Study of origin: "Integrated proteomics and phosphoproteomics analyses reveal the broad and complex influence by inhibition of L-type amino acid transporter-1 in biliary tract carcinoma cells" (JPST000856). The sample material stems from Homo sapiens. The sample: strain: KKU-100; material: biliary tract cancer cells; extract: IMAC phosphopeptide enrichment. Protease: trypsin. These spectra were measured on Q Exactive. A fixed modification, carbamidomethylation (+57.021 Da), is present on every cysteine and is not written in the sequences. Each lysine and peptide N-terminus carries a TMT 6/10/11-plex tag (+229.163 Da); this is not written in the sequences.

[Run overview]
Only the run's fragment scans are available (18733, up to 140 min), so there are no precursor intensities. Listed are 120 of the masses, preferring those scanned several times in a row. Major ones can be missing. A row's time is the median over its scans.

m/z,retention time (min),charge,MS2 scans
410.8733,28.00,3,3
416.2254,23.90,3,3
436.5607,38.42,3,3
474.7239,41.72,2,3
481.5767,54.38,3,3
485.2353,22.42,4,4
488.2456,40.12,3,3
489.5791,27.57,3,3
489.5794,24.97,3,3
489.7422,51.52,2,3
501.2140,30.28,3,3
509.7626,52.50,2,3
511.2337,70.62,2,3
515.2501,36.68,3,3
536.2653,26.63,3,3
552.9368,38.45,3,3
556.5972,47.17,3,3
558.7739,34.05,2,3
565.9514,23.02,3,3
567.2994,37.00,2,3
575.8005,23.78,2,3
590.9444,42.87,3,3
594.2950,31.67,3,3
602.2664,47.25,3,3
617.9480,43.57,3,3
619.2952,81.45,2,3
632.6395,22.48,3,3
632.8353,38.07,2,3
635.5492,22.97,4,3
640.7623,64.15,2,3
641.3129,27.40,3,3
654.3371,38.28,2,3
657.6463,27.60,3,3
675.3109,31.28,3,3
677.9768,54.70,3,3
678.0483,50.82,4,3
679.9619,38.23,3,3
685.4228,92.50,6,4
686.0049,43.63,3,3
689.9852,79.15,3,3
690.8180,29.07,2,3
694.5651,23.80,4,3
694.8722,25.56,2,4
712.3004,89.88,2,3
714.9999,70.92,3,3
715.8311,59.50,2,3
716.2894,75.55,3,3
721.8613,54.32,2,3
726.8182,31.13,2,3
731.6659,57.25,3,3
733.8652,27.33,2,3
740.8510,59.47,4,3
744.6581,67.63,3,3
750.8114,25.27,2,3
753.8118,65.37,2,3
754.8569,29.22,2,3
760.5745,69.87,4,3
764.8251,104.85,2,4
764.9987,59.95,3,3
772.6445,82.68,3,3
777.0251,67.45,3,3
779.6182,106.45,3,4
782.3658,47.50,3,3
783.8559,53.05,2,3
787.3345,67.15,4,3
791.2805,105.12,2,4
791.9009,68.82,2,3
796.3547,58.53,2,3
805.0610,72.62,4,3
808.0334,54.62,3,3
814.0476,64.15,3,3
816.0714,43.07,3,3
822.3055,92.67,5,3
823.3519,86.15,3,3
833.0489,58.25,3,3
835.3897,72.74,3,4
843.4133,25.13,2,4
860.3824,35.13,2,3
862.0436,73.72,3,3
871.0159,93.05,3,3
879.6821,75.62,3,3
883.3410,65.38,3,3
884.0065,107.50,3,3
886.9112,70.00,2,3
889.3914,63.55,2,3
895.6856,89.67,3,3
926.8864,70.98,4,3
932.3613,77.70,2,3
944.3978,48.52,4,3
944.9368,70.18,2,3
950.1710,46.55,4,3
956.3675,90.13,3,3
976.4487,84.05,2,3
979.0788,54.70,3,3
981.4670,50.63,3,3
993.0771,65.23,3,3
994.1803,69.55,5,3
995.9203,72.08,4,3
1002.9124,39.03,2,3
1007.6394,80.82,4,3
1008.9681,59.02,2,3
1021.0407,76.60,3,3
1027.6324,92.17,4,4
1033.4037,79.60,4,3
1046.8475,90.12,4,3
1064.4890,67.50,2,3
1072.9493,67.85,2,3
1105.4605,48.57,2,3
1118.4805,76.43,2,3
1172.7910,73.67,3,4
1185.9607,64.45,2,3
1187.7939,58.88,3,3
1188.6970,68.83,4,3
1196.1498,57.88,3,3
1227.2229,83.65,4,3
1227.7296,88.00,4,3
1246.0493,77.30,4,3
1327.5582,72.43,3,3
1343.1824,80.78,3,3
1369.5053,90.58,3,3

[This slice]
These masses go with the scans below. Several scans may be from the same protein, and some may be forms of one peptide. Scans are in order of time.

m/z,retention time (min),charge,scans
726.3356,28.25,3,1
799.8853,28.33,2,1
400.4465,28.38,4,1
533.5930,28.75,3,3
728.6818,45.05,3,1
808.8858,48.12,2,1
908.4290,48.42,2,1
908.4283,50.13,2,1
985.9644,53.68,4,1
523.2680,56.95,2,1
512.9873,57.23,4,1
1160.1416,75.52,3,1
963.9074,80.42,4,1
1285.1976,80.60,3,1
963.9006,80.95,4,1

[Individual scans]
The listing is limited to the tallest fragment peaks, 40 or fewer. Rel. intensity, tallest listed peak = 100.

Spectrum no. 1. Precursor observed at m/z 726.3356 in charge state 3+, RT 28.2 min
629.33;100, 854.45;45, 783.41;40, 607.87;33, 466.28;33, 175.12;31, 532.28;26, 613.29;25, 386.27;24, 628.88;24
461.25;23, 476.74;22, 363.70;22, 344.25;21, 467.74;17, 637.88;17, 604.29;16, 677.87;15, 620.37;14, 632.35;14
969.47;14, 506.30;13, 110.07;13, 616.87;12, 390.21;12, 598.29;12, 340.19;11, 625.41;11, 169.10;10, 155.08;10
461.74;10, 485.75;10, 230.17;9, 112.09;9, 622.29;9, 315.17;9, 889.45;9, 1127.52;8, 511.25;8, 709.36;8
Best candidate: RHSS[+79.9663]TGDSADAGPPAAGSAR, 60%; alternatively RHS[+79.9663]STGDSADAGPPAAGSAR, 35%
Same sequence; the site is what is uncertain.
Source protein: Capping protein-inhibiting regulator of actin dynamics (CRACD, Q6ZU35)
Peak labels, assuming the first:
  110.07 imm H
  112.09 imm R-NH3
  155.08 internal GP
  169.10 internal PA
  175.12 y1
  230.17 whole tag
  315.17 y7++
  340.19 b4-H3PO4++
  363.70 y8++
  386.27 b1
  390.21 y4
  461.25 y5
  476.74 b7-H3PO4++
  506.30 b2-NH3
  532.28 y6
  613.29 b10-H3PO4++
  629.33 y7
  709.36 y8-NH3
  783.41 y9
  854.45 y10
  969.47 y11

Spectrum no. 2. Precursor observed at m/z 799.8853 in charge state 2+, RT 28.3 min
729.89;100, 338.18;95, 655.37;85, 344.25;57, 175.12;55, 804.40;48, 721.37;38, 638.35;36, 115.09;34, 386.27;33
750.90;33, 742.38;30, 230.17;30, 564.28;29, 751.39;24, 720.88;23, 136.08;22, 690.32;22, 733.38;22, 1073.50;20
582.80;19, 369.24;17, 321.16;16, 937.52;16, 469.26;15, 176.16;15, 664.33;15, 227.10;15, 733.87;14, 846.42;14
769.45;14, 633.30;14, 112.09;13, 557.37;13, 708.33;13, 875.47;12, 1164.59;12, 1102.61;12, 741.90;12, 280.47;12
Best candidate: RGPDRGS[+79.9663]PEYR, 99%
Source protein: CCAAT/enhancer-binding protein delta (CEBPD, P49716)
Peak labels:
  112.09 imm R-NH3
  136.08 imm Y
  175.12 y1
  227.10 internal PE
  230.17 whole tag
  321.16 y2-NH3
  338.18 y2
  386.27 b1
  469.26 b7-H3PO4++
  564.28 y4
  633.30 y5-H3PO4
  638.35 b4-NH3
  655.37 b4
  690.32 y6-H3PO4
  750.90 p-H3PO4++
  846.42 y7-H3PO4
  937.52 b7-H3PO4

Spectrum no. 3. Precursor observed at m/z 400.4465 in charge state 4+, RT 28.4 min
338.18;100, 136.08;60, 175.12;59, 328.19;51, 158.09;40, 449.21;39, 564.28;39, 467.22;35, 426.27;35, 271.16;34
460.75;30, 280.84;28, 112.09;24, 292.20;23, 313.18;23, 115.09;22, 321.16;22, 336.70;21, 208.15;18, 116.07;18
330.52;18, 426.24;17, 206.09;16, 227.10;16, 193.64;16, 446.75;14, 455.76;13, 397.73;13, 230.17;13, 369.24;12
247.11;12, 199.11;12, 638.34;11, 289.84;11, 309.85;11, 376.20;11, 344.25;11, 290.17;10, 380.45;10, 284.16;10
Same neutral mass as scan 2, in a different charge state and at about the same time. Recurring here: scan 2's y1, y2 and y4.
Best candidate: RGPDRGS[+79.9663]PEYR, 99%
Source protein: CCAAT/enhancer-binding protein delta (CEBPD, P49716)
Peak labels:
  112.09 imm R-NH3
  136.08 imm Y
  158.09 y1-NH3
  175.12 y1
  193.64 b1++
  199.11 internal PE-CO
  227.10 internal PE
  230.17 whole tag
  271.16 b5+++
  290.17 b6+++
  321.16 y2-NH3
  328.19 b4++
  338.18 y2
  397.73 b5-NH3++
  426.24 b6-NH3++
  426.27 b2-NH3
  449.21 y3-H2O
  467.22 y3
  564.28 y4
  638.34 b4-NH3

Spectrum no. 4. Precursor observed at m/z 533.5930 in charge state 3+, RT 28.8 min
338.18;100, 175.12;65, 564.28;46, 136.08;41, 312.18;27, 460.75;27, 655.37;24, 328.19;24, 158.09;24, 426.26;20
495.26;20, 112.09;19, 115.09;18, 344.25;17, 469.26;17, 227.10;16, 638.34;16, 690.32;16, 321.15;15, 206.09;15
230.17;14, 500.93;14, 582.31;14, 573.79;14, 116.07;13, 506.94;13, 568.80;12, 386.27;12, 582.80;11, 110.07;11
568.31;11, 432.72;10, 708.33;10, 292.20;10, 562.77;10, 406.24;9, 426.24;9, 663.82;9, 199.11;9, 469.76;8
Same neutral mass as scan 3, at another charge and at about the same time. The peaks in common include that scan's b4++, y1, y2 and y4.
Best candidate: RGPDRGS[+79.9663]PEYR, 99%
Source protein: CCAAT/enhancer-binding protein delta (CEBPD, P49716)
Peak labels:
  112.09 imm R-NH3
  136.08 imm Y
  158.09 y1-NH3
  175.12 y1
  199.11 internal PE-CO
  227.10 internal PE
  230.17 whole tag
  321.15 y2-NH3
  328.19 b4++
  338.18 y2
  386.27 b1
  406.24 b5++
  426.24 b6-NH3++
  426.26 b2-NH3
  469.26 b7-H3PO4++
  500.93 p-H3PO4+++
  564.28 y4
  582.31 b9-H3PO4++
  638.34 b4-NH3
  655.37 b4
  690.32 y6-H3PO4

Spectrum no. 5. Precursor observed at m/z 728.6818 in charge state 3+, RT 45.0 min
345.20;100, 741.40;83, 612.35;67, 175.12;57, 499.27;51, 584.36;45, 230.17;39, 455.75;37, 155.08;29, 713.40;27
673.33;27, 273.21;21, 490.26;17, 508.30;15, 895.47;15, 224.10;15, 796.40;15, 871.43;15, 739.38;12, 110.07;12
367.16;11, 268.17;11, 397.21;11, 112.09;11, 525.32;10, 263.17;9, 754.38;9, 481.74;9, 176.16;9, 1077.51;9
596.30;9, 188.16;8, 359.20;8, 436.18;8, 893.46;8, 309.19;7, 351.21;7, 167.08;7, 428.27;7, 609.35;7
Best candidate: DPGLEPGPDS[+79.9663]PGGSSPPRR, 98%
Source protein: Piezo-type mechanosensitive ion channel component 1 (PIEZO1, Q92508)
Peak labels:
  112.09 imm R-NH3
  155.08 internal PG
  175.12 y1
  230.17 whole tag
  263.17 y4++
  268.17 internal PGL
  345.20 b1
  351.21 internal PPR
  367.16 internal PGPD
  397.21 internal PGLE
  428.27 y3
  455.75 y9++
  490.26 y10-H3PO4++
  499.27 b3
  508.30 y4-NH3
  525.32 y4
  584.36 a4
  596.30 y12-H3PO4++
  612.35 b4
  673.33 y14-H3PO4++
  713.40 a5
  739.38 y7-NH3
  741.40 b5
  796.40 y8-NH3
  871.43 y18-H3PO4++
  893.46 y9-NH3
  895.47 b7

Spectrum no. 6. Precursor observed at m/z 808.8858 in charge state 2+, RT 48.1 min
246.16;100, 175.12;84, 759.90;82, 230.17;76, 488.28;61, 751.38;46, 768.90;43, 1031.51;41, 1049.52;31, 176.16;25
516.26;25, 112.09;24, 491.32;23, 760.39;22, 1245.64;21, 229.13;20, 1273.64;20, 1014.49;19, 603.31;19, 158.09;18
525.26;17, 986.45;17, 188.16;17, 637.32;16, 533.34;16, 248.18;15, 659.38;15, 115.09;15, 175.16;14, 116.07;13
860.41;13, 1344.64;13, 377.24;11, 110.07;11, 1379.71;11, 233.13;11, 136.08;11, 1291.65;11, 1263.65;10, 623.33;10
Best candidate: FRGS[+79.9663]QEDLEAR, 99%
Source protein: Phosphatidylinositol polyphosphate 5-phosphatase type IV (INPP5E, Q9NRR6)
Peak labels:
  112.09 imm R-NH3
  158.09 y1-NH3
  175.12 y1
  229.13 y2-NH3
  230.17 whole tag
  246.16 y2
  377.24 b1
  488.28 y4
  516.26 b7-H3PO4++
  533.34 b2
  603.31 y5
  637.32 b9-H3PO4++
  659.38 b4-H3PO4
  759.90 p-H3PO4++
  860.41 y7
  986.45 y9-H3PO4
  1031.51 b7-H3PO4
  1273.64 b9-H3PO4

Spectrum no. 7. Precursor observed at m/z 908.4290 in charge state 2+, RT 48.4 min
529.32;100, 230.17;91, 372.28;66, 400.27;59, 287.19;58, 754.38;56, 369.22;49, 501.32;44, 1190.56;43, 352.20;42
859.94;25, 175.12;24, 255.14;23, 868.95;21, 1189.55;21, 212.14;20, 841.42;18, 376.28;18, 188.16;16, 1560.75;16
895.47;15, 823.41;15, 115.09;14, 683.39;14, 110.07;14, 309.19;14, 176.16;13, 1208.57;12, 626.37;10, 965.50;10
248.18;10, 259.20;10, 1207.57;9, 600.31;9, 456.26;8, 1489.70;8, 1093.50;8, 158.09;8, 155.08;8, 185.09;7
Best candidate: GLEPGPDS[+79.9663]PGGSSPPR, 99%
Source protein: Piezo-type mechanosensitive ion channel component 1 (PIEZO1, Q92508)
Peak labels:
  155.08 internal PG
  158.09 y1-NH3
  175.12 y1
  185.09 internal SP
  230.17 whole tag
  255.14 y2-NH3
  259.20 a1
  287.19 b1
  352.20 y3-NH3
  369.22 y3
  372.28 a2
  400.27 b2
  456.26 y4
  501.32 a3
  529.32 b3
  600.31 y6
  626.37 b4
  683.39 b5
  754.38 y8
  823.41 y9-H3PO4
  895.47 b7
  1189.55 y13-H3PO4

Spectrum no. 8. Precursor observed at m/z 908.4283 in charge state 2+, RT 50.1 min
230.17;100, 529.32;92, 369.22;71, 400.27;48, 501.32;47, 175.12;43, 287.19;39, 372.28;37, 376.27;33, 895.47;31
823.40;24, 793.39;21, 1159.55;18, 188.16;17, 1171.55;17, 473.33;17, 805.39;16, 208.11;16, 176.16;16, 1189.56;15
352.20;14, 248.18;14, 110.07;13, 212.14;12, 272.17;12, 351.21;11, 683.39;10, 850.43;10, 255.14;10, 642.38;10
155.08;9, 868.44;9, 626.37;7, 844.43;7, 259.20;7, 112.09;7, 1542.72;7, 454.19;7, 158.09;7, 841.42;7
The same precursor as scan 7, but 2 min later. A modification may sit on another residue here, which would move the fragments between the two sites. The peaks in common include that scan's b1, b2, b3, b4, b5, b7, y1 and y3.
Best candidate: GLEPGPDSPGGSS[+79.9663]PPR, 60%; alternatively GLEPGPDS[+79.9663]PGGSSPPR, 35%; alternatively GLEPGPDSPGGS[+79.9663]SPPR, 5%
Same sequence; the site is what is uncertain.
Source protein: Piezo-type mechanosensitive ion channel component 1 (PIEZO1, Q92508)
Peak labels, assuming the first:
  112.09 imm R-NH3
  155.08 internal PG
  158.09 y1-NH3
  175.12 y1
  230.17 whole tag
  255.14 y2-NH3
  259.20 a1
  272.17 y2
  287.19 b1
  351.21 y3-H2O
  352.20 y3-NH3
  369.22 y3
  372.28 a2
  400.27 b2
  454.19 internal PGPDS
  501.32 a3
  529.32 b3
  626.37 b4
  683.39 b5
  823.40 y9-H3PO4
  895.47 b7
  1189.56 y13-H3PO4

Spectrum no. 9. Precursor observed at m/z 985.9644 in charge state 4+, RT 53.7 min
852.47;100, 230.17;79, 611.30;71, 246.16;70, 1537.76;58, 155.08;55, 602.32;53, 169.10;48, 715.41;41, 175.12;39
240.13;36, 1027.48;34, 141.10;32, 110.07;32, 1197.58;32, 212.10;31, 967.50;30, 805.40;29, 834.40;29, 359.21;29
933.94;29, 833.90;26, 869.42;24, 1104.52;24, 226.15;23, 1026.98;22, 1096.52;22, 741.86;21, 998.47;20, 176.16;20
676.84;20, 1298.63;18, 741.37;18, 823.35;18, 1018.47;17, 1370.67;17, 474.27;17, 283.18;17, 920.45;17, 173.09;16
Best candidate: EHDKS[+79.9663]GEEEQGAEEGPGVPAATTEDHIQVEAR, 99%
Source protein: Piezo-type mechanosensitive ion channel component 1 (PIEZO1, Q92508)
Peak labels:
  110.07 imm H
  141.10 internal PA-CO
  155.08 internal GP
  169.10 internal PA
  173.09 internal AT
  175.12 y1
  212.10 internal GPG
  230.17 whole tag
  240.13 internal PAA
  246.16 y2
  359.21 b1
  474.27 y4
  602.32 y5
  611.30 b3
  676.84 b8-H3PO4++
  715.41 y6
  741.37 b9-H3PO4++
  741.86 b9-H3PO4++ isotope
  805.40 b10-H3PO4++
  833.90 b11-H3PO4++
  834.40 b11-H3PO4++ isotope
  852.47 y7
  869.42 b12-H3PO4++
  933.94 b13-H3PO4++
  967.50 y8
  998.47 b14-H3PO4++
  1026.98 b15-H3PO4++
  1027.48 b15-H3PO4++ isotope
  1197.58 y10
  1298.63 y11
  1537.76 y14

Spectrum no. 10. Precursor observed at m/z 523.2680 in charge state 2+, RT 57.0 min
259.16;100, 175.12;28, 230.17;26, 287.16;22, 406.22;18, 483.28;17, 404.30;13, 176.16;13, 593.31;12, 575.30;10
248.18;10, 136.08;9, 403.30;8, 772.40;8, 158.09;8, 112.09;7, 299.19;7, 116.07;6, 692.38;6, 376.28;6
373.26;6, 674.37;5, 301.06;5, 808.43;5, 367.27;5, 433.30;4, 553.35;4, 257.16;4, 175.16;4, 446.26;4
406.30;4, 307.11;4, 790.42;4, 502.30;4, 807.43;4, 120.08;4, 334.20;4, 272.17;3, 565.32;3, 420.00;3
Best candidate: no confident match

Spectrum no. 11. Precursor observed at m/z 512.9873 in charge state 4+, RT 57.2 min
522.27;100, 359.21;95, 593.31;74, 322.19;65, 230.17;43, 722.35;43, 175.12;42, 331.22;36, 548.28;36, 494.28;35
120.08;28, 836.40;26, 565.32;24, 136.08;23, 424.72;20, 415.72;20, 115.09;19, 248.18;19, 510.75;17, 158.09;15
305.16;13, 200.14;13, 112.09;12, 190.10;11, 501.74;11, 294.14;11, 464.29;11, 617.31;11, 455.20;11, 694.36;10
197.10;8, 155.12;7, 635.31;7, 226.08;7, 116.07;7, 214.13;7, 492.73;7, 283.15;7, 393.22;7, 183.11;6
Best candidate: EYAENIGDGRS[+79.9663]PEFR, 99%
Source protein: Beta-catenin-like protein 1 (CTNNBL1, Q8WYA6)
Peak labels:
  112.09 imm R-NH3
  120.08 imm F
  136.08 imm Y
  158.09 y1-NH3
  175.12 y1
  214.13 internal GR
  230.17 whole tag
  305.16 y2-NH3
  322.19 y2
  331.22 a1
  359.21 b1
  415.72 y7-H3PO4++
  494.28 a2
  501.74 y9-H3PO4++
  522.27 b2
  548.28 y4
  565.32 a3
  593.31 b3
  617.31 y5-H3PO4
  694.36 a4
  722.35 b4
  836.40 b5

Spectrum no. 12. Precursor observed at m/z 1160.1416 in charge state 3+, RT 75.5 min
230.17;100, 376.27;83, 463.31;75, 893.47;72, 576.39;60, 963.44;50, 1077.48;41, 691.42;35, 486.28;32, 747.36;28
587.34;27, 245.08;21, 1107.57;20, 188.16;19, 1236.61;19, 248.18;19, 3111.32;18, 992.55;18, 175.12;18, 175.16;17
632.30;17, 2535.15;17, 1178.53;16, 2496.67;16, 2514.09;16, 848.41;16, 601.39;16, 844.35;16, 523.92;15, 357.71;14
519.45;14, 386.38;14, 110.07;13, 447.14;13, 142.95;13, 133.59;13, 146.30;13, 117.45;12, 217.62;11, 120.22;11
Best candidate: QQTCTDNTGDS[+79.9663]DDS[+79.9663]ASGIEDVSDDLSK, 35%; alternatively QQTCTDNTGDS[+79.9663]DDSAS[+79.9663]GIEDVSDDLSK, 30%; alternatively QQTCTDNTGDSDDS[+79.9663]AS[+79.9663]GIEDVSDDLSK, 25%
Same sequence; the site is what is uncertain.
Source protein: Terminal uridylyltransferase 4 (TUT4, Q5TAX3)
Peak labels, assuming the first:
  230.17 whole tag
  245.08 internal ED
  376.27 y1
  463.31 y2
  486.28 b2
  576.39 y3
  587.34 b3
  691.42 y4
  747.36 b4
  848.41 b5
  893.47 y6
  963.44 b6
  992.55 y7
  1077.48 b7
  1107.57 y8
  1178.53 b8
  1236.61 y9

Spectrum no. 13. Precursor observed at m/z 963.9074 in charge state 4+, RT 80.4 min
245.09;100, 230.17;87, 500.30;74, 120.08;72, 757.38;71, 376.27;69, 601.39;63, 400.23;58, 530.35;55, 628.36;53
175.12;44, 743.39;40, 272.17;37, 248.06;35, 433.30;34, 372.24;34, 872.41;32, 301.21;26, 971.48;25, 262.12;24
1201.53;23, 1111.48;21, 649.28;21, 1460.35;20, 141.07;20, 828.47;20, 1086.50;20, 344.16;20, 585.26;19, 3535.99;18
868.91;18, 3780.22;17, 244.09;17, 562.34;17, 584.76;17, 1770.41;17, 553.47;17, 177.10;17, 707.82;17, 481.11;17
Best candidate: AAQQDS[+79.9663]DS[+79.9663]DGEALGGNPM[+15.9949]VAGFQDDVDLEDQPR, 90%
Source protein: Rab-like protein 6 (RABL6, Q3YEC7)
Peak labels:
  120.08 imm F
  175.12 y1
  230.17 whole tag
  244.09 internal QD
  245.09 internal PM[+15.9949]
  272.17 y2
  301.21 b1
  344.16 internal PM[+15.9949]V
  372.24 b2
  400.23 y3
  500.30 b3
  628.36 b4
  743.39 b5
  757.38 y6
  872.41 y7
  971.48 y8
  1086.50 y9
  1201.53 y10

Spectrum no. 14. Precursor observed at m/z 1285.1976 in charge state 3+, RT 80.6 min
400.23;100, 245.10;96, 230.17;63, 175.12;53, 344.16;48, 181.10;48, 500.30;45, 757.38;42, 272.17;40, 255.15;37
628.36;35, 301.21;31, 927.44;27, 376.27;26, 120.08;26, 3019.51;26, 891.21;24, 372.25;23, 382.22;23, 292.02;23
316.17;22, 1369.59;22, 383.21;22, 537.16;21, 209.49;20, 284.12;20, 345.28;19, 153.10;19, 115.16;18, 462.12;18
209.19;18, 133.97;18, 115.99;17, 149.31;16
Best candidate: AAQQDS[+79.9663]DS[+79.9663]DGEALGGNPM[+15.9949]VAGFQDDVDLEDQPR picked at isotope +1, 75%; alternatively AAQQDS[+79.9663]DS[+79.9663]DGEALGGN[+0.9840]PM[+15.9949]VAGFQDDVDLEDQPR, 10%
A deamidated peptide is hard to tell from a heavier isotope of the unmodified one.
Source protein: Rab-like protein 6 (RABL6, Q3YEC7)
Peak labels, assuming the first:
  120.08 imm F
  175.12 y1
  230.17 whole tag
  245.10 internal PM[+15.9949]
  255.15 y2-NH3
  272.17 y2
  301.21 b1
  344.16 internal PM[+15.9949]V
  372.25 b2
  382.22 y3-H2O
  383.21 y3-NH3
  400.23 y3
  500.30 b3
  628.36 b4
  757.38 y6
  927.44 b7-H3PO4

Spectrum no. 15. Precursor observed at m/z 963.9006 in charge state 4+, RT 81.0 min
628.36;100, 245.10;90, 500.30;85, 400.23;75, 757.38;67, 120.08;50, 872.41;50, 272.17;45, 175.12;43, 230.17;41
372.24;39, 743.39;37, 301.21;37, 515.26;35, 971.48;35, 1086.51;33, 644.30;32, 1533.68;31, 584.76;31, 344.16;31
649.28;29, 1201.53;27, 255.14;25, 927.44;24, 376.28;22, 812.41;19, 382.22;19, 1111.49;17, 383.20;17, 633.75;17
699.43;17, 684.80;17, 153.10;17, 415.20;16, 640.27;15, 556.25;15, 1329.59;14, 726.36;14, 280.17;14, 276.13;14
Same precursor as scan 13. The peaks in common include that scan's y1, y2, y3, y6, y7, y8, y9 and y10.
Best candidate: AAQQDS[+79.9663]DS[+79.9663]DGEALGGNPM[+15.9949]VAGFQDDVDLEDQPR, 99%
Source protein: Rab-like protein 6 (RABL6, Q3YEC7)
Peak labels:
  120.08 imm F
  175.12 y1
  230.17 whole tag
  245.10 internal PM[+15.9949]
  255.14 y2-NH3
  272.17 y2
  276.13 internal FQ
  301.21 b1
  344.16 internal PM[+15.9949]V
  372.24 b2
  382.22 y3-H2O
  383.20 y3-NH3
  400.23 y3
  415.20 internal PM[+15.9949]VA
  500.30 b3
  515.26 y4
  628.36 b4
  644.30 y5
  726.36 b5-NH3
  743.39 b5
  757.38 y6
  812.41 b6-H3PO4
  872.41 y7
  927.44 b7-H3PO4
  971.48 y8
  1086.51 y9
  1201.53 y10
  1329.59 y11
  1533.68 y13

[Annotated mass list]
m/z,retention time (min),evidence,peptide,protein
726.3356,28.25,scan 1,RHSS[+79.9663]TGDSADAGPPAAGSAR (site uncertain),CRACD
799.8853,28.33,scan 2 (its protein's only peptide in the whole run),RGPDRGS[+79.9663]PEYR,CEBPD (rests on one peptide)
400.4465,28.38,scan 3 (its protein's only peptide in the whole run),RGPDRGS[+79.9663]PEYR,CEBPD (rests on one peptide)
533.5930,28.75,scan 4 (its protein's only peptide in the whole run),RGPDRGS[+79.9663]PEYR,CEBPD (rests on one peptide)
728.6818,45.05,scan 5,DPGLEPGPDS[+79.9663]PGGSSPPRR,PIEZO1
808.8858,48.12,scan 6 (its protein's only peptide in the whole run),FRGS[+79.9663]QEDLEAR,INPP5E (rests on one peptide)
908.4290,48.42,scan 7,GLEPGPDS[+79.9663]PGGSSPPR,PIEZO1
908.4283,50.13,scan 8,GLEPGPDSPGGSS[+79.9663]PPR (site uncertain),PIEZO1
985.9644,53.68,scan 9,EHDKS[+79.9663]GEEEQGAEEGPGVPAATTEDHIQVEAR,PIEZO1
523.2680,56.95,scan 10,no label,-
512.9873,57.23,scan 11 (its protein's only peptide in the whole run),EYAENIGDGRS[+79.9663]PEFR,CTNNBL1 (rests on one peptide)
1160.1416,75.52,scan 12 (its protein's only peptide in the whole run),QQTCTDNTGDS[+79.9663]DDS[+79.9663]ASGIEDVSDDLSK (site uncertain),TUT4 (rests on one peptide)
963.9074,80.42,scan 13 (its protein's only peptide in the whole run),AAQQDS[+79.9663]DS[+79.9663]DGEALGGNPM[+15.9949]VAGFQDDVDLEDQPR,RABL6 (rests on one peptide)
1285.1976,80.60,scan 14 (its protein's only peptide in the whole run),AAQQDS[+79.9663]DS[+79.9663]DGEALGGNPM[+15.9949]VAGFQDDVDLEDQPR picked at isotope +1 (uncertain),RABL6 (rests on one peptide)
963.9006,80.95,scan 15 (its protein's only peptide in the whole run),AAQQDS[+79.9663]DS[+79.9663]DGEALGGNPM[+15.9949]VAGFQDDVDLEDQPR,RABL6 (rests on one peptide)

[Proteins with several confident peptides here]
- Scans 5, 7, 8 and 9: 3 peptides of Piezo-type mechanosensitive ion channel component 1 (PIEZO1, Q92508). These scans cover residues 1382-1400 and 1816-1847 of its 2521 residues.